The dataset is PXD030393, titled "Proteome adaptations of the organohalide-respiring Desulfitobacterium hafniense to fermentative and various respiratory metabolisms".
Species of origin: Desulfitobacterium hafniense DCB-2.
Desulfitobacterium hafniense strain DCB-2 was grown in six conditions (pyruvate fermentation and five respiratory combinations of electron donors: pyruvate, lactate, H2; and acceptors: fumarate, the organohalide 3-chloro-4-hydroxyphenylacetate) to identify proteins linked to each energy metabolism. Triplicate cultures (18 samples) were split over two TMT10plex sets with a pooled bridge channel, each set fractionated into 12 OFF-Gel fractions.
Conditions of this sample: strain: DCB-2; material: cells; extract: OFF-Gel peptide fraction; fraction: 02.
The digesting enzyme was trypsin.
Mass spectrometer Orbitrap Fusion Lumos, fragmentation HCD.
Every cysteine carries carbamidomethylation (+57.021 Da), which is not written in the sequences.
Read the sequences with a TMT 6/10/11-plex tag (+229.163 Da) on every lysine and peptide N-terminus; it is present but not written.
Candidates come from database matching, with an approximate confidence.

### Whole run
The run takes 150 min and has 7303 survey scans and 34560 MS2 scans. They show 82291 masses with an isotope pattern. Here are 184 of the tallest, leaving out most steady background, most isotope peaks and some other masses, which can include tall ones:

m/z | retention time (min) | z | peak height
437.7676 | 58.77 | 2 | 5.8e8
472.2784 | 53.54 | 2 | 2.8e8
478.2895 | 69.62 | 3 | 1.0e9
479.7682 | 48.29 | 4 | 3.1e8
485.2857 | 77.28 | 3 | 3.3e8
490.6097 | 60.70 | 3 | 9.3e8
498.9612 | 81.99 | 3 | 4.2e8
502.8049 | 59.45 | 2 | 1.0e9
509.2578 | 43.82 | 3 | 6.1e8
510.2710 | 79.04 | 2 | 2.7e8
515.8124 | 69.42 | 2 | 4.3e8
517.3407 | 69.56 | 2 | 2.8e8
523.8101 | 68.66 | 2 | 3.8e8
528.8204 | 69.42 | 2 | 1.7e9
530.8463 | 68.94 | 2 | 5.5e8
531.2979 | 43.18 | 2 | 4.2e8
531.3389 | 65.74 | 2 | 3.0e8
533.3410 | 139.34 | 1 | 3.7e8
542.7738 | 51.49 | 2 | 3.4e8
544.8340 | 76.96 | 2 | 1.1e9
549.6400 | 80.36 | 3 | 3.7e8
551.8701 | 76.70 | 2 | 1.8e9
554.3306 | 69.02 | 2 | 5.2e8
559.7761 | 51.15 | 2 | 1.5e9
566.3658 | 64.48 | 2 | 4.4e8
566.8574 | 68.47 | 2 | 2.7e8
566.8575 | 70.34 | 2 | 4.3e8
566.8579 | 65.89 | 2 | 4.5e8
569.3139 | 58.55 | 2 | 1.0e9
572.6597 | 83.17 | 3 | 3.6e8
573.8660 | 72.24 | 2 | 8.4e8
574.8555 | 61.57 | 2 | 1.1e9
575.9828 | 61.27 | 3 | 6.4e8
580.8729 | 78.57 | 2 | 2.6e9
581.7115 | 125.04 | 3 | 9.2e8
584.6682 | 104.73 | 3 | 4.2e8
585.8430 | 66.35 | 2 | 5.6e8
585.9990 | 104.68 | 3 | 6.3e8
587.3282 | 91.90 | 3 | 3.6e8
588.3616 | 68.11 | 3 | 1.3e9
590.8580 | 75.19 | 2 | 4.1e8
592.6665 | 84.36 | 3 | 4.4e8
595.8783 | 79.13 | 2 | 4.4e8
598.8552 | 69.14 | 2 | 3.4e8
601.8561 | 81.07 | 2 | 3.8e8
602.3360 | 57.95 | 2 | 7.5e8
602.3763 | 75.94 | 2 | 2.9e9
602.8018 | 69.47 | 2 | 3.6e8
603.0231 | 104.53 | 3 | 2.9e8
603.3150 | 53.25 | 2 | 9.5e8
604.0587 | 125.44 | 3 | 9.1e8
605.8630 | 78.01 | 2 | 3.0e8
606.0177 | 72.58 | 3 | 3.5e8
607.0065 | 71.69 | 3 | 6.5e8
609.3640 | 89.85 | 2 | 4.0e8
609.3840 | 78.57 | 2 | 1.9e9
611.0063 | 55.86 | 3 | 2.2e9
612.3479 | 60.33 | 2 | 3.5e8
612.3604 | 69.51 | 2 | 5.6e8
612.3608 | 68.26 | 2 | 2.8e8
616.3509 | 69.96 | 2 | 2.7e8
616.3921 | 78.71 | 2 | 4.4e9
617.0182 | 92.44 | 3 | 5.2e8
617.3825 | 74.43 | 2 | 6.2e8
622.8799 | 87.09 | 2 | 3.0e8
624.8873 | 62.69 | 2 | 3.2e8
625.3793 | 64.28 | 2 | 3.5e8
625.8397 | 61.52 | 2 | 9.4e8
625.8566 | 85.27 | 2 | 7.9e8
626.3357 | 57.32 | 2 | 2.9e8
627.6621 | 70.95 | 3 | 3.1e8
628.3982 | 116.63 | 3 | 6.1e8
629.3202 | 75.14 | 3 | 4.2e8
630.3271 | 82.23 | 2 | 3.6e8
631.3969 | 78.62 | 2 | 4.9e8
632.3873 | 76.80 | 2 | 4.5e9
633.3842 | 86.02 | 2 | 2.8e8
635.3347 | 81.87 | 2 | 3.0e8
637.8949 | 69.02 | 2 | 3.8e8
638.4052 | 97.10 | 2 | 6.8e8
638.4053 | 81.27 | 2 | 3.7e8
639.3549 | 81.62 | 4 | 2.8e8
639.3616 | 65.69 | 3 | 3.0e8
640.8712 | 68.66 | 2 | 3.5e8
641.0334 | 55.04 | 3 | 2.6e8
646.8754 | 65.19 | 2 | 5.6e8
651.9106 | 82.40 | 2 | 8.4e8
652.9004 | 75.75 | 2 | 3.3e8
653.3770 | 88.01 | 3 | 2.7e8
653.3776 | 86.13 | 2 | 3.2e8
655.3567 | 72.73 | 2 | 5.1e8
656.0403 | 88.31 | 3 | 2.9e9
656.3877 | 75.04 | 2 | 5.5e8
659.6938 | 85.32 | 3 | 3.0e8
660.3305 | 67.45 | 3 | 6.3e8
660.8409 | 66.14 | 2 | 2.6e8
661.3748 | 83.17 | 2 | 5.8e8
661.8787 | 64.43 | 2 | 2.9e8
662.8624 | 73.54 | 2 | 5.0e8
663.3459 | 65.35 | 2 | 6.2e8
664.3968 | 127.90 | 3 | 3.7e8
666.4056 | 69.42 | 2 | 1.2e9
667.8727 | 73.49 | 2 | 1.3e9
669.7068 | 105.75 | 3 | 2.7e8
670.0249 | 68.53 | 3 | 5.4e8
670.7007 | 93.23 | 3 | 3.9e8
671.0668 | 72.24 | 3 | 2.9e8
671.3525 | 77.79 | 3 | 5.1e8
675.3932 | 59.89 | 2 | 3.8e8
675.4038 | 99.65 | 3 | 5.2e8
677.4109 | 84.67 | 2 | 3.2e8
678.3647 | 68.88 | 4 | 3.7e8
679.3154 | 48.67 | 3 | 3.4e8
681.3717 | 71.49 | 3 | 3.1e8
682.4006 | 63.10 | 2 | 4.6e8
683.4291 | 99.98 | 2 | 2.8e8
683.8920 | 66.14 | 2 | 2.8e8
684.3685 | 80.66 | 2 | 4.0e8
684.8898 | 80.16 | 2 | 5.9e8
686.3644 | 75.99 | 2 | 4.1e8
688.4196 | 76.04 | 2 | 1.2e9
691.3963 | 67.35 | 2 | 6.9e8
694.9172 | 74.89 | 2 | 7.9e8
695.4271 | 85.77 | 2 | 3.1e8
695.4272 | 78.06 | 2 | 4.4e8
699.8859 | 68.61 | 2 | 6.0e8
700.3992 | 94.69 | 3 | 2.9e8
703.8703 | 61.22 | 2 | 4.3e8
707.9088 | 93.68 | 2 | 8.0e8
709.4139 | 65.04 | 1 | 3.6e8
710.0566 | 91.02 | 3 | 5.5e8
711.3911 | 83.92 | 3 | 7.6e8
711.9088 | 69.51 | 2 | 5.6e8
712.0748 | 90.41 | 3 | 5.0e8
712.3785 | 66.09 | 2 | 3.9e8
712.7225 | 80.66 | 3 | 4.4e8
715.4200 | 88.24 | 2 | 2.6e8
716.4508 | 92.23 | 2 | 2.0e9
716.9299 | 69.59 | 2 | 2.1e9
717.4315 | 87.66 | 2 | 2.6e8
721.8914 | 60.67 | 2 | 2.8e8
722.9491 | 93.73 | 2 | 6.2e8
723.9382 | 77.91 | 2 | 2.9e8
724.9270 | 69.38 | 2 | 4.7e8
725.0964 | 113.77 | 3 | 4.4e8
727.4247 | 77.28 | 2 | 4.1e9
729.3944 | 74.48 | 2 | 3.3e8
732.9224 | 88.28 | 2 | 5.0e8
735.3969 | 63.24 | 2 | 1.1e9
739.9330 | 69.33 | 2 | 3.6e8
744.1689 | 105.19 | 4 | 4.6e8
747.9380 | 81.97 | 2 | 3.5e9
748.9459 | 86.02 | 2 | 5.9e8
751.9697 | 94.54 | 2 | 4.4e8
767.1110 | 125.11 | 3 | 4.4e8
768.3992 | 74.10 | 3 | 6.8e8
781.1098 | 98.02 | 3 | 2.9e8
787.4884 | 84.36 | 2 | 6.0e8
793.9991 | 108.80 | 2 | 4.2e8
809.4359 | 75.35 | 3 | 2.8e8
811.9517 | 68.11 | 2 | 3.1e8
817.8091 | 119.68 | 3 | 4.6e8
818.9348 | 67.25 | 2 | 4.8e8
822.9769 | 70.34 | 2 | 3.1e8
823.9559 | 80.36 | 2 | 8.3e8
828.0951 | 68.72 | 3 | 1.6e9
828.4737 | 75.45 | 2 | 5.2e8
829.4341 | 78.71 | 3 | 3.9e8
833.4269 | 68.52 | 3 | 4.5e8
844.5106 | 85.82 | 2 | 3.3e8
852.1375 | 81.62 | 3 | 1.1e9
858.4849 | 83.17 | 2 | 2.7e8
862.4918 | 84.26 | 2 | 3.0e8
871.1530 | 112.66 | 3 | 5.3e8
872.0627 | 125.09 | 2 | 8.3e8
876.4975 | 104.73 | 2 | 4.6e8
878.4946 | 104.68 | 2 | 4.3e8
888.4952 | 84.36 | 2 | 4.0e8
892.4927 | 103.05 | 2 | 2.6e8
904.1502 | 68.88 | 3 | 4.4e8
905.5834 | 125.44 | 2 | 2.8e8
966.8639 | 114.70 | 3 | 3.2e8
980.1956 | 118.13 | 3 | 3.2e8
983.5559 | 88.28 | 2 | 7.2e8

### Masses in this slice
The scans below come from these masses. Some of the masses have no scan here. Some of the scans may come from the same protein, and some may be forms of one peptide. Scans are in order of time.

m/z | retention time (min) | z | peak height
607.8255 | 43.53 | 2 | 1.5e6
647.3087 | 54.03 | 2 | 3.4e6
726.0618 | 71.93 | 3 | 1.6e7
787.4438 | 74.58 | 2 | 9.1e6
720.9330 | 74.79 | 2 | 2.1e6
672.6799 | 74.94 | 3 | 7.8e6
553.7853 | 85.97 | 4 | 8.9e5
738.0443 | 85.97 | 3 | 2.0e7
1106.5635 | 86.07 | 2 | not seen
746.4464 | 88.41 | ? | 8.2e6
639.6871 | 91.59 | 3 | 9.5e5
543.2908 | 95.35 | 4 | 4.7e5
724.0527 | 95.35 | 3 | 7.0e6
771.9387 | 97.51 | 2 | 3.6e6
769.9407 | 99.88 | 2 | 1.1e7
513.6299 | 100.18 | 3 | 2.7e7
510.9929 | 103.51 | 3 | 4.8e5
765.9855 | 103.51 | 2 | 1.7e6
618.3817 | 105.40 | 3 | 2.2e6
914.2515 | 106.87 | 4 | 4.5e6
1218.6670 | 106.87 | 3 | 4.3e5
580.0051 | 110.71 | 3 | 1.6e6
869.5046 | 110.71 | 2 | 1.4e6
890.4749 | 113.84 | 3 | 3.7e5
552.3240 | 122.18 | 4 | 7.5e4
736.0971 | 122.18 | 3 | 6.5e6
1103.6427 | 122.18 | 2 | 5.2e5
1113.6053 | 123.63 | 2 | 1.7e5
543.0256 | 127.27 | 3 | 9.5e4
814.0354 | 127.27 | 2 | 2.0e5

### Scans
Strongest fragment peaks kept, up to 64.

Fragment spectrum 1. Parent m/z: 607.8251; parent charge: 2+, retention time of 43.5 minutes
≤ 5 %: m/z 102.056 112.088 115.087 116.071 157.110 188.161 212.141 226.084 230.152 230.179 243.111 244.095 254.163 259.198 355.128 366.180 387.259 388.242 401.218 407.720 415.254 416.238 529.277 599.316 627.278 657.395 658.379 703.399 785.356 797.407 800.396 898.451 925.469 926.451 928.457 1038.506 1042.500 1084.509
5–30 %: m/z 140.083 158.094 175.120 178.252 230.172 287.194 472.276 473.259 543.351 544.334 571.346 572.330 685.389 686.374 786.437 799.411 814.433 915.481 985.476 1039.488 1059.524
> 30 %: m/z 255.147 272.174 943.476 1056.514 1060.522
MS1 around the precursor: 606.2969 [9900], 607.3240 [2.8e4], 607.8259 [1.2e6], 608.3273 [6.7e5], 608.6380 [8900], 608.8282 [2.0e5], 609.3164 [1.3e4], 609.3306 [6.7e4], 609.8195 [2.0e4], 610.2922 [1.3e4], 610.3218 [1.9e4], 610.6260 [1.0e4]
ID: GQGVN(deam)QEPR (prob. 75%); else GQ(deam)GVNQEPR (prob. 20%); else GQGVNQ(deam)EPR (prob. 5%)
These differ only in where the modification sits.
Source protein: Glycolate oxidase iron-sulfur subunit (Dhaf_4517, B8FWM0)
Fragment assignments under the best match: immonium E (102.056); immonium R-NH3 (112.088); y1-H2O+ (157.110); y1-NH3+ (158.094); y1+ (175.120); cleaved tag (230.172); internal N(deam)Q (244.095); y2-H2O+ (254.163); y2-NH3+ (255.147); a1+ (259.198); y2+ (272.174); b1+ (287.194); a2+ (387.259); y3+ (401.218); b2+ (415.254); b3+ (472.276); y4+ (529.277); a4+ (543.351); b4+ (571.346); precursor-NH3++ (599.316); y5-NH3+ (627.278); a5+ (658.379); b5+ (686.374); a6+ (786.437); b6-NH3+ (797.407); y7+ (800.396); b6+ (814.433); a7+ (915.481); b7-H2O+ (925.469); b7-NH3+ (926.451); y8+ (928.457); b7+ (943.476)

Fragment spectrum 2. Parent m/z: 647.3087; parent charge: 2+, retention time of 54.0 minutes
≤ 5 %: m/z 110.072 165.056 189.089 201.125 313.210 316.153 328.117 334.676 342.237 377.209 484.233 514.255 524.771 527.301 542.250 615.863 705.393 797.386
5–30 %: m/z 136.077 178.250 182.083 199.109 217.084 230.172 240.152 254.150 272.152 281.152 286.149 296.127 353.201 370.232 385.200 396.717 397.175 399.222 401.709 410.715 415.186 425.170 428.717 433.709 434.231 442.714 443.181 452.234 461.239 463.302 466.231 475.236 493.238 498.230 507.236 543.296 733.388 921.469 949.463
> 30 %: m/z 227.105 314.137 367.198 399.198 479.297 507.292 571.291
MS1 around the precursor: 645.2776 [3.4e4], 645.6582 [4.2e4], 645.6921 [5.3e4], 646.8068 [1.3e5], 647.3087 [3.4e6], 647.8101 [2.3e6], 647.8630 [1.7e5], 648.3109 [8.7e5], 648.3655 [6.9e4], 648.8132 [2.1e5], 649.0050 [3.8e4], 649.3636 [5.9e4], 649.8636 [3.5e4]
ID: M(ox)GHPESEVY (prob. 99%)
Source protein: 3-isopropylmalate dehydratase large subunit (leuC, Q24XT4)
Fragment assignments: immonium H (110.072); immonium Y (136.077); y1+ (182.083); cleaved tag (230.172); y2+ (281.152); internal PES-H2O (296.127); internal PES (314.137); internal SEV (316.153); b4++ (334.676); b2-CH4SO+ (370.232); b1+ (377.209); b5++ (399.198); b6-H2O++ (433.709); b2+ (434.231); b6++ (442.714); internal PESE (443.181); b7-H2O++ (498.230); b7++ (507.236); b3-CH4SO+ (507.292); internal PESEV (542.250); a3+ (543.296); b3+ (571.291); b5-CH4SO+ (733.388); b5+ (797.386); b7-CH4SO+ (949.463)

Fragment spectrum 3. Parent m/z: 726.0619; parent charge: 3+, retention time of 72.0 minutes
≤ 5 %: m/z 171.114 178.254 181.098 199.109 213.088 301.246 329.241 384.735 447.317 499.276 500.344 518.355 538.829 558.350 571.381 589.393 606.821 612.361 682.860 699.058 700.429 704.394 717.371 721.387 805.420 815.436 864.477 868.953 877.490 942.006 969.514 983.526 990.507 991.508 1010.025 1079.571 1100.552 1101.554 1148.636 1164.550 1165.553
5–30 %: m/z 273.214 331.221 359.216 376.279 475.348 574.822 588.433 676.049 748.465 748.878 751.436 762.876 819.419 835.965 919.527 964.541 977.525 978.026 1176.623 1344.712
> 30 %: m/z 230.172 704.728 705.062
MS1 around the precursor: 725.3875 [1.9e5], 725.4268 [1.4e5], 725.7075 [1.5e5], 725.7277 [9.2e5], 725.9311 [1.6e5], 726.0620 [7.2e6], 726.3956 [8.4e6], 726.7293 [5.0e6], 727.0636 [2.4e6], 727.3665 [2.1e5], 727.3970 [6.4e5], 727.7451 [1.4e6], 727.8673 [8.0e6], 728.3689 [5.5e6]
ID: EM(ox)GIRPAPDSECLVK (prob. 99%)
Source protein: Formylmethanofuran dehydrogenase subunit E region (Dhaf_2992, B8FYU2)
Fragment assignments: cleaved tag (230.172); a1+ (331.221); b1+ (359.216); y1+ (376.279); y2+ (475.348); b3-CH4SO+ (499.276); y3+ (588.433); b9++ (606.821); b4-CH4SO+ (612.361); precursor-CH4SO+++ (704.728); precursor-CH4SO+++ M+1 (705.062); y4+ (748.465); b5-NH3+ (815.436); y13++ (835.965); y6+ (964.541); b7-NH3+ (983.526); y7+ (1079.571); b9-CH4SO+ (1148.636); y8+ (1176.623); y10+ (1344.712)

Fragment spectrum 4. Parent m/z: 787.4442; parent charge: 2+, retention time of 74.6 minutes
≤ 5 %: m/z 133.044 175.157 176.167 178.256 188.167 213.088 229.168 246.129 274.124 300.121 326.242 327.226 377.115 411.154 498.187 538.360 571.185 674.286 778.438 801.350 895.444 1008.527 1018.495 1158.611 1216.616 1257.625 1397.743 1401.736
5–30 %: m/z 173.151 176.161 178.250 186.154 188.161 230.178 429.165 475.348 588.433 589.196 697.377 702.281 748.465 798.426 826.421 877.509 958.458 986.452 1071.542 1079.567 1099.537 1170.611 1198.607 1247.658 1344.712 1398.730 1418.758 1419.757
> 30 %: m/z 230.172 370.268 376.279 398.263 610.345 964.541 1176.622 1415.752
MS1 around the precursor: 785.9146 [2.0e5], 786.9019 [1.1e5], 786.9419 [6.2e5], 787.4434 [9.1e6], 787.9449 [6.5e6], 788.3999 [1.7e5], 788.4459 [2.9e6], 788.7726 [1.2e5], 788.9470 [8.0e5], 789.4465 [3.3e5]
Compared with scan 3, this peptide measures about 602.29 Da lighter. Recurring here: that scan's y1+, y2+, y3+, y4+, y6+, y7+ and y8+.
ID: PAPDSECLVK (prob. 99%)
Source protein: Formylmethanofuran dehydrogenase subunit E region (Dhaf_2992, B8FYU2)
Fragment assignments: immonium C(cam) (133.044); internal PD (213.088); cleaved tag (230.172); internal CL-CO (246.129); internal CL (274.124); internal PDS (300.121); b1+ (327.226); a2+ (370.268); y1+ (376.279); internal SEC (377.115); b2+ (398.263); internal PDSE (429.165); y2+ (475.348); y3+ (588.433); internal PDSEC (589.196); b4+ (610.345); b5+ (697.377); internal PDSECL (702.281); y4+ (748.465); precursor-H2O++ (778.438); a6+ (798.426); b6+ (826.421); y5+ (877.509); a7+ (958.458); y6+ (964.541); b7+ (986.452); a8+ (1071.542); y7+ (1079.567); b8+ (1099.537); y8-H2O+ (1158.611); a9+ (1170.611); y8+ (1176.622); b9+ (1198.607); y9+ (1247.658)

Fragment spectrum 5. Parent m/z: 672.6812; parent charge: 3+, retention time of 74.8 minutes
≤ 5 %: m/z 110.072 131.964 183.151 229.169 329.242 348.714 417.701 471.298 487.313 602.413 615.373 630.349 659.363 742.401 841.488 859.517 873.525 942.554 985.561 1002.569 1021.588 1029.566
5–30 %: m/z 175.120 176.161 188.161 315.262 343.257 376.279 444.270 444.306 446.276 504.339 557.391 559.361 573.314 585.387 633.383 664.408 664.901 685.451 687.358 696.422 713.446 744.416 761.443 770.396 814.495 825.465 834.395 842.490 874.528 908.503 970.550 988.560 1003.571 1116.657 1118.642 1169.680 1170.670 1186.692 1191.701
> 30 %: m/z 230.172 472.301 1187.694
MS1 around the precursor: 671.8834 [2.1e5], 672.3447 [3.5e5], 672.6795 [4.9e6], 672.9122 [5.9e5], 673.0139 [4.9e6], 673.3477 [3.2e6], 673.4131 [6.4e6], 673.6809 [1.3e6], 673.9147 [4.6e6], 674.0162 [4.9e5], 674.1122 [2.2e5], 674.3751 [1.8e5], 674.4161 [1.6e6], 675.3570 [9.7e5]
ID: VDENM(ox)PLM(ox)EHISALR (prob. 90%)
Source protein: Sec-independent protein translocase protein TatC (tatC, B8G2N1)
Fragment assignments: immonium H (110.072); y1+ (175.120); cleaved tag (230.172); b1+ (329.242); y6++ (348.714); b2+ (444.270); y4+ (446.276); y5+ (559.361); b3+ (573.314); a4+ (659.363); b4+ (687.358); y6+ (696.422); b5-CH4SO+ (770.396); y7+ (825.465); b5+ (834.395); y8-CH4SO+ (908.503); y9-CH4SO+ (1021.588); y10-CH4SO+ (1118.642)
Probably mixed in: LELQEQK, 2+, precursor 673.41. Ions: y1+ (376.279); b2+ (472.301); y2+ (504.339); b3+ (585.387); y3+ (633.383); b4+ (713.446); y4+ (761.443); b5+ (842.490); y5+ (874.528); b6+ (970.550); y6+ (1003.571)

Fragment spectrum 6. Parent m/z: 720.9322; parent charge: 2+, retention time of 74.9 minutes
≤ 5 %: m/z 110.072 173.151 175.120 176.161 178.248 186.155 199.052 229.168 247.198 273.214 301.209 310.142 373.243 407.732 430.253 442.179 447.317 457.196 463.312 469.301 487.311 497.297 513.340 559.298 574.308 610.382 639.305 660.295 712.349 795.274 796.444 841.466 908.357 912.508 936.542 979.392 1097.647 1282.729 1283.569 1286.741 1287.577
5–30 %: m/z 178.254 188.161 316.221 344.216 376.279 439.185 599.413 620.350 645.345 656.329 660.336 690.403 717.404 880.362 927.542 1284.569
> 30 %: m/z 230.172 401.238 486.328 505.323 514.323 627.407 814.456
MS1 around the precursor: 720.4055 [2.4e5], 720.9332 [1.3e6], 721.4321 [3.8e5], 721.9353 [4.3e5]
ID: NGIIPPDEK (prob. 99%)
Source protein: 3-isopropylmalate dehydratase large subunit (leuC, Q24XT4)
Fragment assignments: cleaved tag (230.172); internal PPD (310.142); a1+ (316.221); b1+ (344.216); a2+ (373.243); y1+ (376.279); b2+ (401.238); y5++ (407.732); internal PPDE (439.185); a3+ (486.328); y2-H2O+ (487.311); b3-NH3+ (497.297); y2+ (505.323); b3+ (514.323); a4+ (599.413); b4-NH3+ (610.382); y3+ (620.350); b4+ (627.407); y4+ (717.404); y5-H2O+ (796.444); y5+ (814.456); y6+ (927.542); b7+ (936.542); y8+ (1097.647)

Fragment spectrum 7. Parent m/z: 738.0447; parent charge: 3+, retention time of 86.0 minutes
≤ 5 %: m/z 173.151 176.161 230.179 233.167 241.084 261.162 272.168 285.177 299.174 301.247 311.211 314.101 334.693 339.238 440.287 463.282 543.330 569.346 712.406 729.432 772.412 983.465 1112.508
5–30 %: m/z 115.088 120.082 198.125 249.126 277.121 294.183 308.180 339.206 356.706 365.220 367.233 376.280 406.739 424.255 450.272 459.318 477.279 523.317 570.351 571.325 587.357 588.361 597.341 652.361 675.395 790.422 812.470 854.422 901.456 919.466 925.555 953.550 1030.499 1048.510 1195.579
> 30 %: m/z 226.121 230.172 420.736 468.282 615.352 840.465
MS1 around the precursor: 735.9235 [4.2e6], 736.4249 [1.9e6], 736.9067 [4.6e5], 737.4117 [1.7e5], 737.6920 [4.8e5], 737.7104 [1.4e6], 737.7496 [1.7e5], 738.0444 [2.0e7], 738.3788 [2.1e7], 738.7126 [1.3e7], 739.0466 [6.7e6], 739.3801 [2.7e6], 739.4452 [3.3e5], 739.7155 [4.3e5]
ID: HTFPQIFEEDSEM(ox)K (prob. 99%)
Source protein: Glycolate oxidase iron-sulfur subunit (Dhaf_4517, B8FWM0)
Fragment assignments: immonium F (120.082); internal PQ-CO (198.125); internal PQ (226.121); cleaved tag (230.172); internal IF-CO (233.167); internal TF (249.126); internal IF (261.162); internal FE (277.121); b3-H2O++ (299.174); b3++ (308.180); internal PQI (339.206); a1+ (339.238); b4++ (356.706); b1+ (367.233); y1+ (376.280); b5++ (420.736); a2+ (440.287); b2-H2O+ (450.272); y2-CH4SO+ (459.318); b2+ (468.282); b6++ (477.279); y2+ (523.317); a3+ (587.357); y3-CH4SO+ (588.361); b3-H2O+ (597.341); b3+ (615.352); y3+ (652.361); y4-CH4SO+ (675.395); b4+ (712.406); y5-CH4SO+ (790.422); a5+ (812.470); b5+ (840.465); y5+ (854.422); y6-CH4SO+ (919.466); a6+ (925.555); b6+ (953.550); y6+ (983.465); y7-CH4SO+ (1048.510); y7+ (1112.508); y8-CH4SO+ (1195.579)

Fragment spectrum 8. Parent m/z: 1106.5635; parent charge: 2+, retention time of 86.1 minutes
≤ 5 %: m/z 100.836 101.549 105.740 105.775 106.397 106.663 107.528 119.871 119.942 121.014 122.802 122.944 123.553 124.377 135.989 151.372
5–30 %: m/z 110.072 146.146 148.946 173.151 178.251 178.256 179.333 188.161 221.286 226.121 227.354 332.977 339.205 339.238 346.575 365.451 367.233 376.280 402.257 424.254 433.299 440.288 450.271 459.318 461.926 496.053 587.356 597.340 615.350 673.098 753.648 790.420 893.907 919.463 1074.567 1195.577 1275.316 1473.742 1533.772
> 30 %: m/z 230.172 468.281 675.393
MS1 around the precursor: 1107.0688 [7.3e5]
The same neutral mass as scan 7, at another charge and at about the same time. Recurring here: scan 7's b1+, b2+, b3+ and y1+.
ID: HTFPQIFEEDSEM(ox)K (prob. 90%)
Source protein: Glycolate oxidase iron-sulfur subunit (Dhaf_4517, B8FWM0)
Fragment assignments: immonium H (110.072); cleaved tag (230.172); internal PQI (339.205); a1+ (339.238); b1+ (367.233); y1+ (376.280); a2+ (440.288); b2-H2O+ (450.271); y2-CH4SO+ (459.318); b2+ (468.281); a3+ (587.356); b3-H2O+ (597.340); b3+ (615.350); y4-CH4SO+ (675.393); y5-CH4SO+ (790.420); y6-CH4SO+ (919.463); precursor-CH4SO++ (1074.567); y8-CH4SO+ (1195.577); b10+ (1473.742); y11-CH4SO+ (1533.772)

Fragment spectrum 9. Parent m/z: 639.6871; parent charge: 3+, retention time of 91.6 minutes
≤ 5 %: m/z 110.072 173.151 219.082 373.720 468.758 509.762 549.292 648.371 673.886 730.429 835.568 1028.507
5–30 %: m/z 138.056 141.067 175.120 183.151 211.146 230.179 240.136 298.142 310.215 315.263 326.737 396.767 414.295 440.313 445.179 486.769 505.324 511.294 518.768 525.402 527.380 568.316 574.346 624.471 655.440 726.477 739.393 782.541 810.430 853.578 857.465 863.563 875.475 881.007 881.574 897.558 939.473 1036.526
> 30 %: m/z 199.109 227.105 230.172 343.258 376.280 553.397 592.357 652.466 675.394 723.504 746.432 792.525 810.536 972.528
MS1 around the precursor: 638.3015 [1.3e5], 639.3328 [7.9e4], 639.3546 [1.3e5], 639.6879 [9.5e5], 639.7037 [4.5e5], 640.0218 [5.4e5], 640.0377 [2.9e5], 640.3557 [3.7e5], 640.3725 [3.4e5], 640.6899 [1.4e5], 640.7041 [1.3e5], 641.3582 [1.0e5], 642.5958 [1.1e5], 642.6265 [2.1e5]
ID: IALQAVM(ox)ETSLENPR (prob. 90%)
Source protein: Beta-galactosidase/beta-glucuronidase-like protein (Dhaf_4077, B8FT70)
Fragment assignments: y1+ (175.120); cleaved tag (230.172); a1+ (315.263); b1+ (343.258); b2+ (414.295); b3+ (527.380); b4+ (655.440); b5+ (726.477); y9-CH4SO+ (1028.507)
Probably mixed in: LPLVASAPEAM(ox)SEK, 3+, precursor 639.70. Ions: y1+ (376.280); b2+ (440.313); y2+ (505.324); b3+ (553.397); y3+ (592.357); b4+ (652.466); b5+ (723.504); y4+ (739.393); y5+ (810.430); b6+ (810.536); b7+ (881.574); y6+ (939.473); y7+ (1036.526)

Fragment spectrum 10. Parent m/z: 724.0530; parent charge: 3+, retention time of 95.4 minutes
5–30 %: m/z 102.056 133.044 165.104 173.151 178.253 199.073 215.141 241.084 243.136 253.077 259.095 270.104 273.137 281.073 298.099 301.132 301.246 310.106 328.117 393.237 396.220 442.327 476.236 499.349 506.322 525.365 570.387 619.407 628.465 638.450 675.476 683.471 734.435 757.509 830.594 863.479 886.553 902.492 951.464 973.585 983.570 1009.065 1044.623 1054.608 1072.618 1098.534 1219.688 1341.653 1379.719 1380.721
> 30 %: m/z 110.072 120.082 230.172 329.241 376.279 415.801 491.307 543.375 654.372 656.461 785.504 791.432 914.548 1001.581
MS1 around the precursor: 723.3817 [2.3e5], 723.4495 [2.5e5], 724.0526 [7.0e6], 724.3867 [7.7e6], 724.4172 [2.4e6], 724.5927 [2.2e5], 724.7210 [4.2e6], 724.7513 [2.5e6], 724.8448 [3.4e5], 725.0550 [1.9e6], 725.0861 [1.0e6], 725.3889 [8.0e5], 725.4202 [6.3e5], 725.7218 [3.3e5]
ID: VLTLEESAFCHYDK (prob. 99%)
Source protein: Formylmethanofuran dehydrogenase subunit E region (Dhaf_2992, B8FYU2)
Fragment assignments: immonium E (102.056); immonium H (110.072); immonium F (120.082); immonium C(cam) (133.044); internal LT (215.141); cleaved tag (230.172); internal EE-H2O (241.084); internal LE (243.136); internal EE (259.095); internal CH-CO (270.104); internal HY-CO (273.137); internal CH (298.099); internal HY (301.132); a1+ (301.246); b1+ (329.241); y1+ (376.279); y4++ (396.220); b2+ (442.327); y5++ (476.236); y2+ (491.307); b3-H2O+ (525.365); b3+ (543.375); a4+ (628.465); b4-H2O+ (638.450); y3+ (654.372); b4+ (656.461); a5+ (757.509); b5+ (785.504); y4+ (791.432); a6+ (886.553); b6+ (914.548); y5+ (951.464); a7+ (973.585); b7-H2O+ (983.570); b7+ (1001.581); a8+ (1044.623); b8-H2O+ (1054.608); b8+ (1072.618); y6+ (1098.534); b9+ (1219.688); b10+ (1379.719); b10+ M+1 (1380.721)

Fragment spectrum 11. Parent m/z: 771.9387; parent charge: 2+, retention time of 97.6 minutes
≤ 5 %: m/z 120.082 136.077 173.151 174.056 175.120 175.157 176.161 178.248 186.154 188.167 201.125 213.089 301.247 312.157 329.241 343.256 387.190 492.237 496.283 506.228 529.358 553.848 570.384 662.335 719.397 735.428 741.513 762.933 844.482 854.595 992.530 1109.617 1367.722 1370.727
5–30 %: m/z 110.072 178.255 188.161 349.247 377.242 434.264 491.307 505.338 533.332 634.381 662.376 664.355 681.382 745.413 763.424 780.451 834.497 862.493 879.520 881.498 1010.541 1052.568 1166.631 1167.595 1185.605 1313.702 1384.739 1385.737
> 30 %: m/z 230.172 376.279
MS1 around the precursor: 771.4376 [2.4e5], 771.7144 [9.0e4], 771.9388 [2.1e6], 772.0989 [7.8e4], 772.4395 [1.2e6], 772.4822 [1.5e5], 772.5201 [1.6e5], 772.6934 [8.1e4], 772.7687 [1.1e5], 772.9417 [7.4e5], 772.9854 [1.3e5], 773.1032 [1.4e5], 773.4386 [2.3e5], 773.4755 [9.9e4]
ID: FGVETVW(kyn)DK (prob. 90%)
Source protein: 3-isopropylmalate dehydratase large subunit (leuC, Q24XT4)
Fragment assignments: immonium F (120.082); internal TV (201.125); cleaved tag (230.172); a1+ (349.247); y1+ (376.279); b1+ (377.242); internal GVET (387.190); b2+ (434.264); y2+ (491.307); a3+ (505.338); internal TVW(kyn)D (506.228); b3+ (533.332); a4+ (634.381); b4+ (662.376); y3-NH3+ (664.355); y3+ (681.382); a5+ (735.428); b5-H2O+ (745.413); precursor-H2O++ (762.933); b5+ (763.424); y4+ (780.451); a6+ (834.497); b6-H2O+ (844.482); b6+ (862.493); y5+ (881.498); y6-H2O+ (992.530); y6+ (1010.541); b7+ (1052.568); y7+ (1109.617); y8+ (1166.631); b8+ (1167.595)

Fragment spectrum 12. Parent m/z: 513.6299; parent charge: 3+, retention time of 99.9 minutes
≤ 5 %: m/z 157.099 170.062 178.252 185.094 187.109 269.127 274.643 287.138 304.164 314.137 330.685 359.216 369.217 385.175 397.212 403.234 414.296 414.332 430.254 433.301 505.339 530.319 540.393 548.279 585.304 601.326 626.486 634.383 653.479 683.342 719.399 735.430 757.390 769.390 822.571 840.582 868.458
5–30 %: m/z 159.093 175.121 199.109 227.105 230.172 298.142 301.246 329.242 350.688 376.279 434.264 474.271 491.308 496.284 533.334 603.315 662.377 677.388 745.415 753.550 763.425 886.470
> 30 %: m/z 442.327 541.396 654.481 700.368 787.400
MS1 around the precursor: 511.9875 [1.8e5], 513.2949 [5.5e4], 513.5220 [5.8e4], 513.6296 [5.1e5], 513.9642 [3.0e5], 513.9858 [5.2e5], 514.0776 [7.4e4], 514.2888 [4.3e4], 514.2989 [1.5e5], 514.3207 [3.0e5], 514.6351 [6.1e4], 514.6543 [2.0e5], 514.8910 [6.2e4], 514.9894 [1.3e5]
Against scan 11, this peptide measures about 3.99 Da lighter. Shared peaks include that scan's b2+, b3+, b4+, b5+, y1+ and y2+. Moved by the same mass: scan 11's y3+ to 677.388.
ID: FGVETVWDK (prob. 99%)
Source protein: 3-isopropylmalate dehydratase large subunit (leuC, Q24XT4)
Fragment assignments: immonium W (159.093); cleaved tag (230.172); y3-NH3++ (330.685); y1+ (376.279); y5-H2O++ (430.254); b2+ (434.264); y2+ (491.308); a3+ (505.339); b3+ (533.334); a4+ (634.383); b4+ (662.377); y3+ (677.388); a5+ (735.430); b5-H2O+ (745.415); b5+ (763.425)
Probably mixed in: VLVIVSPEAVER, 3+, precursor 513.99. Ions: y1+ (175.121); y2+ (304.164); y3+ (403.234); b2+ (442.327); y4+ (474.271); b3+ (541.396); y5+ (603.315); b4+ (654.481); y6+ (700.368); b5+ (753.550); y7+ (787.400); b6+ (840.582); y8+ (886.470)

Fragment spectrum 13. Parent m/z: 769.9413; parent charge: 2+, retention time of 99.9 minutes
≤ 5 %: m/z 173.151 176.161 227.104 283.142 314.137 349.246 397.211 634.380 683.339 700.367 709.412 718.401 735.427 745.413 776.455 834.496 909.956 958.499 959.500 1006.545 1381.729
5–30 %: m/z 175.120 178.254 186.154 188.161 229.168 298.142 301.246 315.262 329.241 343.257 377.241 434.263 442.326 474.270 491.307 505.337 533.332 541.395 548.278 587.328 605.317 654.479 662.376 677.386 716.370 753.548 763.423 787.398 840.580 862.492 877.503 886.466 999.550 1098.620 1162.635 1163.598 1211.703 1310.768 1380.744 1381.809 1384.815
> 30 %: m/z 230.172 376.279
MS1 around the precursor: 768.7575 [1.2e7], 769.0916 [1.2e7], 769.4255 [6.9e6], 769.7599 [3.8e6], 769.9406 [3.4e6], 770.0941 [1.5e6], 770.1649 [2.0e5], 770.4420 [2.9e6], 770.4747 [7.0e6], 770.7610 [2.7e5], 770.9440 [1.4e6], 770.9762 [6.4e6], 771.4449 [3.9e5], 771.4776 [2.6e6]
Same neutral mass as scan 12, in a different charge state and at about the same time. Shared peaks include scan 12's b2+, b3+, b4+, b5+, y1+, y2+ and y3+.
ID: FGVETVWDK (prob. 99%)
Source protein: 3-isopropylmalate dehydratase large subunit (leuC, Q24XT4)
Fragment assignments: cleaved tag (230.172); a1+ (349.246); y1+ (376.279); b1+ (377.241); b2+ (434.263); y2+ (491.307); a3+ (505.337); b3+ (533.332); a4+ (634.380); b4+ (662.376); y3+ (677.386); a5+ (735.427); b5-H2O+ (745.413); b5+ (763.423); y4+ (776.455); a6+ (834.496); b6+ (862.492); y5+ (877.503); y6+ (1006.545); y8+ (1162.635); b8+ (1163.598)
Probably mixed in: VLVIVSPEAVER, 2+, precursor 770.48. Ions: y1+ (175.120); b2+ (442.326); y4+ (474.270); b3+ (541.395); b4+ (654.479); y6+ (700.367); b5+ (753.548); y7+ (787.398); b6+ (840.580); y8+ (886.466); y9+ (999.550); y10+ (1098.620); y11+ (1211.703)

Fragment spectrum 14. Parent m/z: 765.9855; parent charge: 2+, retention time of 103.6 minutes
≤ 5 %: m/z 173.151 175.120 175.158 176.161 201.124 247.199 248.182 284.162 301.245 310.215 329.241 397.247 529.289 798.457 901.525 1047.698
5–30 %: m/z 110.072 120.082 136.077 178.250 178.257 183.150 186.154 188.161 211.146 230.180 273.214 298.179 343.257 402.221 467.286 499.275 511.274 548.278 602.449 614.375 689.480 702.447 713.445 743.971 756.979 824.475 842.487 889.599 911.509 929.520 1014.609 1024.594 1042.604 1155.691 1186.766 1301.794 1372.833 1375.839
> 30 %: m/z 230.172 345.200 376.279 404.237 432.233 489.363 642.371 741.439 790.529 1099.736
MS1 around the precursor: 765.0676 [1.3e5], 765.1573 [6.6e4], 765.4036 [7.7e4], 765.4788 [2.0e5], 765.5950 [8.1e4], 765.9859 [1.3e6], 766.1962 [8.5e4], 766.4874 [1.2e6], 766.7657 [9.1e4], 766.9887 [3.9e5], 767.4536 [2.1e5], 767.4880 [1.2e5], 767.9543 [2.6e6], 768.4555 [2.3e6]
ID: DSPLVTSLLK (prob. 99%)
Source protein: Dipeptidase (Dhaf_2770, B8FX75)
Fragment assignments: internal PL-CO (183.150); internal VT (201.124); internal PL (211.146); cleaved tag (230.172); internal SPL (298.179); internal PLV (310.215); b1+ (345.200); y1+ (376.279); internal SPLV (397.247); a2+ (404.237); b2+ (432.233); y2+ (489.363); b3-H2O+ (511.274); b3+ (529.289); y3+ (602.449); a4+ (614.375); b4+ (642.371); y4+ (689.480); a5+ (713.445); b5+ (741.439); precursor-H2O++ (756.979); y5+ (790.529); b6-H2O+ (824.475); b6+ (842.487); y6+ (889.599); a7+ (901.525); b7-H2O+ (911.509); b7+ (929.520); a8+ (1014.609); b8-H2O+ (1024.594); b8+ (1042.604); y8+ (1099.736); b9+ (1155.691); y9+ (1186.766)

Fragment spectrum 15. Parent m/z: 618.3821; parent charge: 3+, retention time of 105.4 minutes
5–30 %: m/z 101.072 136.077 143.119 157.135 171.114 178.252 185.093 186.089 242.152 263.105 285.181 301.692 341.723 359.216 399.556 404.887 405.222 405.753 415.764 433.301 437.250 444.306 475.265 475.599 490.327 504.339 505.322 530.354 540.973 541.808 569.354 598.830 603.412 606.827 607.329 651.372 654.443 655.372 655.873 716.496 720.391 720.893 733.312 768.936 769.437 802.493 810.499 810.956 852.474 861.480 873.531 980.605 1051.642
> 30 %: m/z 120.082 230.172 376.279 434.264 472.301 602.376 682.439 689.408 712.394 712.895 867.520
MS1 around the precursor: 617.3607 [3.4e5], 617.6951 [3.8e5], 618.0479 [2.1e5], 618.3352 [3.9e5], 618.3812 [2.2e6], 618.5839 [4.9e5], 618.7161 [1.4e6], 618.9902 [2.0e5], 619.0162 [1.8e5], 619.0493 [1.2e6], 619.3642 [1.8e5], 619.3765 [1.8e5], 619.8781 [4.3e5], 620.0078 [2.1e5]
ID: ELPIQGLALSPEK (prob. 99%)
Source protein: Beta-galactosidase/beta-glucuronidase-like protein (Dhaf_4077, B8FT70)
Fragment assignments: immonium Q (101.072); internal GL-CO (143.119); internal GL (171.114); internal SP (185.093); internal QG (186.089); cleaved tag (230.172); internal IQ (242.152); y3++ (301.692); b1+ (359.216); y1+ (376.279); a2+ (444.306); b2+ (472.301); y2+ (505.322); b3+ (569.354); y3+ (602.376); a4+ (654.443); b4+ (682.439); y4+ (689.408); y5+ (802.493); b5+ (810.499); b6+ (867.520); y6+ (873.531); b7+ (980.605); b8+ (1051.642)

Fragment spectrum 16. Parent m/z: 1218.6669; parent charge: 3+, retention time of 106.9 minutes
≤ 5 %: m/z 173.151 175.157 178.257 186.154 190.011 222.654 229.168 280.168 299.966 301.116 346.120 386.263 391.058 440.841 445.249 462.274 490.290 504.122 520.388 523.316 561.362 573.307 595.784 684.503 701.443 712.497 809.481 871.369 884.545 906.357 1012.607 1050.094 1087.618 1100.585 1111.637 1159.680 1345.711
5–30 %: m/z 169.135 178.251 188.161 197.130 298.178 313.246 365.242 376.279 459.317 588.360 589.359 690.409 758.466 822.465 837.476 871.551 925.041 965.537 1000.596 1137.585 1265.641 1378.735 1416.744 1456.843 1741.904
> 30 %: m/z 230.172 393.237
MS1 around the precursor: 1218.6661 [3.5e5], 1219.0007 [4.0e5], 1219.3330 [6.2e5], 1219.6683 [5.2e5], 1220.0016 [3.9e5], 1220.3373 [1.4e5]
ID: YPVTFQGDQILKPVEACGQEIGLEM(ox)K (prob. 99%)
Source protein: Dipeptidase (Dhaf_2770, B8FX75)
Fragment assignments: cleaved tag (230.172); internal PVT-H2O (280.168); internal PVT (298.178); internal QGD (301.116); internal CGQ (346.120); a1+ (365.242); y1+ (376.279); b1+ (393.237); internal PVTF (445.249); y2-CH4SO+ (459.317); b2+ (490.290); y2+ (523.316); a3+ (561.362); internal PVTFQ (573.307); y3-CH4SO+ (588.360); b3+ (589.359); b4+ (690.409); y4-CH4SO+ (701.443); internal QILK (712.497); y5-CH4SO+ (758.466); a5+ (809.481); y5+ (822.465); b5+ (837.476); y6-CH4SO+ (871.551); b12++ (925.041); b6+ (965.537); y7-CH4SO+ (1000.596); b15++ (1087.618); b8+ (1137.585); b9+ (1265.641); y10-CH4SO+ (1345.711); b10+ (1378.735); y11-CH4SO+ (1416.744); y14-CH4SO+ (1741.904)

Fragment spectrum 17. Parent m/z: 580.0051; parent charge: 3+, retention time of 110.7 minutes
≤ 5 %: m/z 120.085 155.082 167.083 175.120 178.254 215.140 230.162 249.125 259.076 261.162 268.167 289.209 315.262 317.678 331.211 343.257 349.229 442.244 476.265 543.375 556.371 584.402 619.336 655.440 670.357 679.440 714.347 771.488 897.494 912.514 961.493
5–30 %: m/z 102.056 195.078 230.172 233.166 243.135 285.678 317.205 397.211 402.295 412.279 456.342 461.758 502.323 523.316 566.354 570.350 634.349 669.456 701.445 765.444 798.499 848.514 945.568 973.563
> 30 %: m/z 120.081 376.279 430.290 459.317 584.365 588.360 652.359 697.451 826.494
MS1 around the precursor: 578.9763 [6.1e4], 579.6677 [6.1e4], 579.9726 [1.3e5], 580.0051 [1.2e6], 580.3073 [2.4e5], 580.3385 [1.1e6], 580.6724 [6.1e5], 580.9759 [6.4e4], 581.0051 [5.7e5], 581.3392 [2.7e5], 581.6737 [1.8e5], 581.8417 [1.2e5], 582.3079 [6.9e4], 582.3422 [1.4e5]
ID: SIPGLEFIEM(ox)K (prob. 99%)
Source protein: Glycolate oxidase iron-sulfur subunit (Dhaf_4517, B8FWM0)
Fragment assignments: immonium E (102.056); immonium F (120.081); internal PG (155.082); internal LE-CO (215.140); cleaved tag (230.172); internal FI-CO (233.166); internal LE (243.135); internal FI (261.162); internal IPG (268.167); a1+ (289.209); b1+ (317.205); y3-H2O++ (317.678); y1+ (376.279); internal PGLE (397.211); a2+ (402.295); b2-H2O+ (412.279); b2+ (430.290); y2-CH4SO+ (459.317); y2+ (523.316); a4+ (556.371); b4-H2O+ (566.354); b4+ (584.365); y3-CH4SO+ (588.360); y3-H2O+ (634.349); y3+ (652.359); a5+ (669.456); b5-H2O+ (679.440); b5+ (697.451); y4-CH4SO+ (701.445); y4+ (765.444); a6+ (798.499); b6+ (826.494); y5-CH4SO+ (848.514); y5+ (912.514); a7+ (945.568); b7+ (973.563)

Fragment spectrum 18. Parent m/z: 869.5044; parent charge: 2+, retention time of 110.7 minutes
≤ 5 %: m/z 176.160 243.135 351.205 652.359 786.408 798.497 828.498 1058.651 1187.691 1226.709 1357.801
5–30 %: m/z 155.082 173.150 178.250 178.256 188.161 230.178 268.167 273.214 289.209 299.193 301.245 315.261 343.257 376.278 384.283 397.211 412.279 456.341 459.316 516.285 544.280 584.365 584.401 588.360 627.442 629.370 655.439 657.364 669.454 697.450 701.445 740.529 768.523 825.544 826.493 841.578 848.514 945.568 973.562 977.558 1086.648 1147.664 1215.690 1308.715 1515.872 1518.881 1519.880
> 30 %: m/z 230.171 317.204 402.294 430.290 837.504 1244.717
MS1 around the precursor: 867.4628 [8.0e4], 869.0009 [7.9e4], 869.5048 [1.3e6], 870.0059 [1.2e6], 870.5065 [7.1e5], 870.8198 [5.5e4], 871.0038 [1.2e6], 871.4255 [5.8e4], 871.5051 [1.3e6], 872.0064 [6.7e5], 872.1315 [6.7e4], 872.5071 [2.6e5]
The same neutral mass as scan 17, in a different charge state and at about the same time. The peaks in common include scan 17's b1+, b2+, b4+, b5+, b6+, b7+, y1+ and y3+.
ID: SIPGLEFIEM(ox)K (prob. 99%)
Source protein: Glycolate oxidase iron-sulfur subunit (Dhaf_4517, B8FWM0)
Fragment assignments: cleaved tag (230.171); internal IPG (268.167); a1+ (289.209); b1+ (317.204); y1+ (376.278); internal PGLE (397.211); a2+ (402.294); b2-H2O+ (412.279); b2+ (430.290); y2-CH4SO+ (459.316); internal PGLEF (544.280); b4+ (584.365); y3-CH4SO+ (588.360); y3+ (652.359); internal PGLEFI (657.364); a5+ (669.454); b5+ (697.450); y4-CH4SO+ (701.445); a6+ (798.497); b6+ (826.493); precursor-CH4SO++ (837.504); y5-CH4SO+ (848.514); a7+ (945.568); b7+ (973.562); y6-CH4SO+ (977.558); a8+ (1058.651); b8+ (1086.648); y8-CH4SO+ (1147.664); a9+ (1187.691); b9+ (1215.690); y9-CH4SO+ (1244.717); y9+ (1308.715); y10-CH4SO+ (1357.801)

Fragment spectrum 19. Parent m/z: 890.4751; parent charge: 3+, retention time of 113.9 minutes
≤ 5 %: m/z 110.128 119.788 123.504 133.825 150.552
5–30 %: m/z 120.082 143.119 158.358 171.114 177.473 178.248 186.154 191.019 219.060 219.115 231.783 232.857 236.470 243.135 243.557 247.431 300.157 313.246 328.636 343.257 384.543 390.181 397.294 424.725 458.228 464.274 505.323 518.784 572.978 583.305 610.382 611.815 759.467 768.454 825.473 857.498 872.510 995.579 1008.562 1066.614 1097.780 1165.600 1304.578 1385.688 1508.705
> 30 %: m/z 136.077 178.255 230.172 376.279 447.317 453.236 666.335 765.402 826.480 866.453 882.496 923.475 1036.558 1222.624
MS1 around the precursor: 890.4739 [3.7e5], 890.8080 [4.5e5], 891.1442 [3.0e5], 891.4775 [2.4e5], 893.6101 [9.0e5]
ID: AYSDVTGLEGYAFAIGGGTYAK (prob. 99%)
Source protein: Dipeptidase (Dhaf_2770, B8FX75)
Fragment assignments: immonium F (120.082); immonium Y (136.077); internal GL-CO (143.119); internal GL (171.114); internal AF (219.115); cleaved tag (230.172); internal LE (243.135); internal GLE (300.157); y1+ (376.279); y2+ (447.317); b2+ (464.274); y3+ (610.382); b4+ (666.335); b5+ (765.402); y5+ (768.454); y6+ (825.473); b6+ (866.453); y7+ (882.496); b7+ (923.475); y8+ (995.579); a8+ (1008.562); b8+ (1036.558); y9+ (1066.614); b9+ (1165.600); b10+ (1222.624); b11+ (1385.688)

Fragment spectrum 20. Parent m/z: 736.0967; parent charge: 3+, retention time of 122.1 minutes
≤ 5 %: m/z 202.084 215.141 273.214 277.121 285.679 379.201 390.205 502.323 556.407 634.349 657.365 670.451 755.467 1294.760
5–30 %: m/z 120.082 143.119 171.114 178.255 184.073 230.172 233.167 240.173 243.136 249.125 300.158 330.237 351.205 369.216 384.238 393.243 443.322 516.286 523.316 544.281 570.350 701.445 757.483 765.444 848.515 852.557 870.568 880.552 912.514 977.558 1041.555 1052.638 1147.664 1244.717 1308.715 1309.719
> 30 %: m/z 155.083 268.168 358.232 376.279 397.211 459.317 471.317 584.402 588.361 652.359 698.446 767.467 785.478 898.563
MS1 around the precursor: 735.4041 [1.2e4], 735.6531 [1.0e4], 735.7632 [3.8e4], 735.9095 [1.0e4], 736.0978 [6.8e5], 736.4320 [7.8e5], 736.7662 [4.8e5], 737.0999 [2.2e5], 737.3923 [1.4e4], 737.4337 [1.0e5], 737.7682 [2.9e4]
Against scan 18, the neutral mass is about 468.27 Da heavier. The peaks in common include scan 18's y1+, y3+ and y9+. Shifted by that mass: that scan's b1+ to 785.478 (b5+ here), b2+ to 898.563 (b6+ here), b4+ to 1052.638 (b8+ here), b6+ to 1294.760 (b10+ here).
ID: QILNSIPGLEFIEM(ox)K (prob. 99%)
Source protein: Glycolate oxidase iron-sulfur subunit (Dhaf_4517, B8FWM0)
Fragment assignments: immonium F (120.082); internal GL-CO (143.119); internal PG (155.083); internal GL (171.114); internal NS-H2O (184.073); internal NS (202.084); internal LE-CO (215.141); cleaved tag (230.172); internal LE (243.136); internal EF-CO (249.125); internal IPG (268.168); internal EF (277.121); internal GLE (300.158); a1+ (330.237); b1+ (358.232); y1+ (376.279); internal LEF (390.205); internal PGLE (397.211); a2+ (443.322); y2-CH4SO+ (459.317); b2+ (471.317); y2+ (523.316); internal PGLEF (544.281); a3+ (556.407); b3+ (584.402); y3-CH4SO+ (588.361); y3-H2O+ (634.349); y3+ (652.359); internal PGLEFI (657.365); a4+ (670.451); b4+ (698.446); y4-CH4SO+ (701.445); a5+ (757.483); y4+ (765.444); b5-H2O+ (767.467); b5+ (785.478); y5-CH4SO+ (848.515); a6+ (870.568); b6-H2O+ (880.552); b6+ (898.563); y5+ (912.514); y6-CH4SO+ (977.558); y6+ (1041.555); b8+ (1052.638); y8-CH4SO+ (1147.664); y9-CH4SO+ (1244.717); b10+ (1294.760); y9+ (1308.715); y9+ M+1 (1309.719)

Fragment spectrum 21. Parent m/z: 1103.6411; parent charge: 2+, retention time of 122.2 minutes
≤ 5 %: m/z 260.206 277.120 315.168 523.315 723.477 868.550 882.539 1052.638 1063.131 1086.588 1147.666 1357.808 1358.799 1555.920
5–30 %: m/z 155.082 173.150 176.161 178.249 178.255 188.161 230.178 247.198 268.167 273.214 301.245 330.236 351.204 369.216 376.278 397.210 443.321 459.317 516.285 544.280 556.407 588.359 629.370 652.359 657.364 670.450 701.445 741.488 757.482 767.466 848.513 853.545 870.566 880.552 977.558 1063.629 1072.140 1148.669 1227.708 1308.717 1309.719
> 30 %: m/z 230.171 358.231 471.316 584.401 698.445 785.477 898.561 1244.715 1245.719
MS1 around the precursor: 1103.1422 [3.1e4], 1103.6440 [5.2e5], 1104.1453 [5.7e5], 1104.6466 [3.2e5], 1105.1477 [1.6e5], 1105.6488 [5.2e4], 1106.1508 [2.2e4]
The same neutral mass as scan 20, at another charge and at about the same time. Shared peaks include scan 20's b4+, b5+, b6+, b8+, y1+, y2+, y3+ and y9+.
ID: QILNSIPGLEFIEM(ox)K (prob. 99%)
Source protein: Glycolate oxidase iron-sulfur subunit (Dhaf_4517, B8FWM0)
Fragment assignments: internal PG (155.082); cleaved tag (230.171); internal IPG (268.167); internal EF (277.120); internal LNS (315.168); a1+ (330.236); b1+ (358.231); y1+ (376.278); internal PGLE (397.210); a2+ (443.321); y2-CH4SO+ (459.317); b2+ (471.316); y2+ (523.315); internal PGLEF (544.280); a3+ (556.407); b3+ (584.401); y3-CH4SO+ (588.359); y3+ (652.359); internal PGLEFI (657.364); a4+ (670.450); b4+ (698.445); y4-CH4SO+ (701.445); a5+ (757.482); b5-H2O+ (767.466); b5+ (785.477); y5-CH4SO+ (848.513); a6+ (870.566); b6-H2O+ (880.552); b6+ (898.561); y6-CH4SO+ (977.558); b8+ (1052.638); y8-CH4SO+ (1147.666); y9-CH4SO+ (1244.715); y9-CH4SO+ M+1 (1245.719); y9+ (1308.717); y9+ M+1 (1309.719); y10-CH4SO+ (1357.808)

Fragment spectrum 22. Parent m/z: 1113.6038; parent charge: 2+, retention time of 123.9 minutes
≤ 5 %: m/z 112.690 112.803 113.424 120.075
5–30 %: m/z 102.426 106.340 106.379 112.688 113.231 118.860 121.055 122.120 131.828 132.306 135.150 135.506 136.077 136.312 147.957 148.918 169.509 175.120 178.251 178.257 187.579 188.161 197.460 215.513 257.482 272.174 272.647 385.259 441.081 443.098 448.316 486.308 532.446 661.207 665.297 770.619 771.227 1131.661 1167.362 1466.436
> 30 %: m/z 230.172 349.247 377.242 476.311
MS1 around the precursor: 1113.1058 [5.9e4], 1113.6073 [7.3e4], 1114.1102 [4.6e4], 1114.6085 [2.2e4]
ID: unidentified

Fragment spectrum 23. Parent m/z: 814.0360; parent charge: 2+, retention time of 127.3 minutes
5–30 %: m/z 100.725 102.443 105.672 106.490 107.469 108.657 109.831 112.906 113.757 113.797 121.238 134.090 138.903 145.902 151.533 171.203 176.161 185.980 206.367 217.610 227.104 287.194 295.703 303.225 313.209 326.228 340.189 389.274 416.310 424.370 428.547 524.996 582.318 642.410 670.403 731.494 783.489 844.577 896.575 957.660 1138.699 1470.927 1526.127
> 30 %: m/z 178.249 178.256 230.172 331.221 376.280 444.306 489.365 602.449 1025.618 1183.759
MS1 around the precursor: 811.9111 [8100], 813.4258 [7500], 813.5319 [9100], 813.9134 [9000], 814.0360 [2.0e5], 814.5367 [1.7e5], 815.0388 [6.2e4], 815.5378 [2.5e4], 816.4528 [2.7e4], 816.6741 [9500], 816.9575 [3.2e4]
ID: TLPELLELLK (prob. 99%)
Source protein: Carbamoyl-phosphate synthase, large subunit (Dhaf_0352, B8G1P6)
Fragment assignments: internal PE (227.104); cleaved tag (230.172); a1+ (303.225); b1+ (331.221); internal LPE (340.189); y1+ (376.280); a2+ (416.310); b2+ (444.306); y2+ (489.365); internal PELLE (582.318); y3+ (602.449); a4+ (642.410); b4+ (670.403); y4+ (731.494); b5+ (783.489); y5+ (844.577); b6+ (896.575); y6+ (957.660); b7+ (1025.618); b8+ (1138.699); y8+ (1183.759)

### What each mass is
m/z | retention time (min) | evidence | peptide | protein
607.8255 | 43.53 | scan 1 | GQGVN(deam)QEPR (site uncertain) | Glycolate oxidase iron-sulfur subunit (B8FWM0)
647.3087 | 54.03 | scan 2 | M(ox)GHPESEVY | leuC
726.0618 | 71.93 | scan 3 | EM(ox)GIRPAPDSECLVK | Formylmethanofuran dehydrogenase subunit E region (B8FYU2)
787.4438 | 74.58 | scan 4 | PAPDSECLVK | Formylmethanofuran dehydrogenase subunit E region (B8FYU2)
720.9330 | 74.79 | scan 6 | NGIIPPDEK | leuC
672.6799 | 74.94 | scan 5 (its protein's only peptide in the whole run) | VDENM(ox)PLM(ox)EHISALR | tatC (rests on one peptide)
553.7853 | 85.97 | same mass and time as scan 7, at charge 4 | HTFPQIFEEDSEM(ox)K | Glycolate oxidase iron-sulfur subunit (B8FWM0)
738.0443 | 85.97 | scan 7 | HTFPQIFEEDSEM(ox)K | Glycolate oxidase iron-sulfur subunit (B8FWM0)
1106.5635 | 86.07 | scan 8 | HTFPQIFEEDSEM(ox)K | Glycolate oxidase iron-sulfur subunit (B8FWM0)
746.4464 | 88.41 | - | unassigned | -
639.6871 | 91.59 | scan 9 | IALQAVM(ox)ETSLENPR | Beta-galactosidase/beta-glucuronidase-like protein (B8FT70)
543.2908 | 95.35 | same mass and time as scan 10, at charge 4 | VLTLEESAFCHYDK | Formylmethanofuran dehydrogenase subunit E region (B8FYU2)
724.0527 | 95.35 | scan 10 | VLTLEESAFCHYDK | Formylmethanofuran dehydrogenase subunit E region (B8FYU2)
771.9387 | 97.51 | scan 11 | FGVETVW(kyn)DK | leuC
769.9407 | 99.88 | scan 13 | FGVETVWDK | leuC
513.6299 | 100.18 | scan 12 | FGVETVWDK | leuC
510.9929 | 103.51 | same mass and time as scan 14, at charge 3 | DSPLVTSLLK | Dipeptidase (B8FX75)
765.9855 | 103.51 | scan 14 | DSPLVTSLLK | Dipeptidase (B8FX75)
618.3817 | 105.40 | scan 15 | ELPIQGLALSPEK | Beta-galactosidase/beta-glucuronidase-like protein (B8FT70)
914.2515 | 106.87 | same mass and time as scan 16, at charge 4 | YPVTFQGDQILKPVEACGQEIGLEM(ox)K | Dipeptidase (B8FX75)
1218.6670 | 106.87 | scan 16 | YPVTFQGDQILKPVEACGQEIGLEM(ox)K | Dipeptidase (B8FX75)
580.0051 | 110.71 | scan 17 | SIPGLEFIEM(ox)K | Glycolate oxidase iron-sulfur subunit (B8FWM0)
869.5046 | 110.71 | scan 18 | SIPGLEFIEM(ox)K | Glycolate oxidase iron-sulfur subunit (B8FWM0)
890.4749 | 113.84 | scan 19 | AYSDVTGLEGYAFAIGGGTYAK | Dipeptidase (B8FX75)
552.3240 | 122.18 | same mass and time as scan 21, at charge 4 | QILNSIPGLEFIEM(ox)K | Glycolate oxidase iron-sulfur subunit (B8FWM0)
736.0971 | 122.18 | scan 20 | QILNSIPGLEFIEM(ox)K | Glycolate oxidase iron-sulfur subunit (B8FWM0)
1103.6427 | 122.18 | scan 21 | QILNSIPGLEFIEM(ox)K | Glycolate oxidase iron-sulfur subunit (B8FWM0)
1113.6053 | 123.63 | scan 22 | unassigned | -
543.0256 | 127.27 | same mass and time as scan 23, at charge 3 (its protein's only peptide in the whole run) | TLPELLELLK | Carbamoyl-phosphate synthase, large subunit (B8G1P6) (rests on one peptide)
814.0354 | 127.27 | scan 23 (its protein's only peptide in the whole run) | TLPELLELLK | Carbamoyl-phosphate synthase, large subunit (B8G1P6) (rests on one peptide)

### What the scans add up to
- Scans 1, 7, 8, 17, 18, 20 and 21: 4 peptides of Glycolate oxidase iron-sulfur subunit (Dhaf_4517, B8FWM0). These scans cover residues 266-279 and 325-348 of its 434 residues.
- Scans 2, 6, 11, 12 and 13: 3 peptides of 3-isopropylmalate dehydratase large subunit (leuC, Q24XT4). These scans cover residues 49-57, 226-234 and 390-398 of its 421 residues.
- Scans 3, 4 and 10: 3 peptides of Formylmethanofuran dehydrogenase subunit E region (Dhaf_2992, B8FYU2). These scans cover residues 35-49 and 130-143 of its 152 residues.
- Scans 9 and 15: 2 peptides of Beta-galactosidase/beta-glucuronidase-like protein (Dhaf_4077, B8FT70). These scans cover residues 189-203 and 320-332 of its 707 residues.
- Scans 14, 16 and 19: 3 peptides of Dipeptidase (Dhaf_2770, B8FX75). These scans cover residues 350-375 and 388-419 of its 467 residues.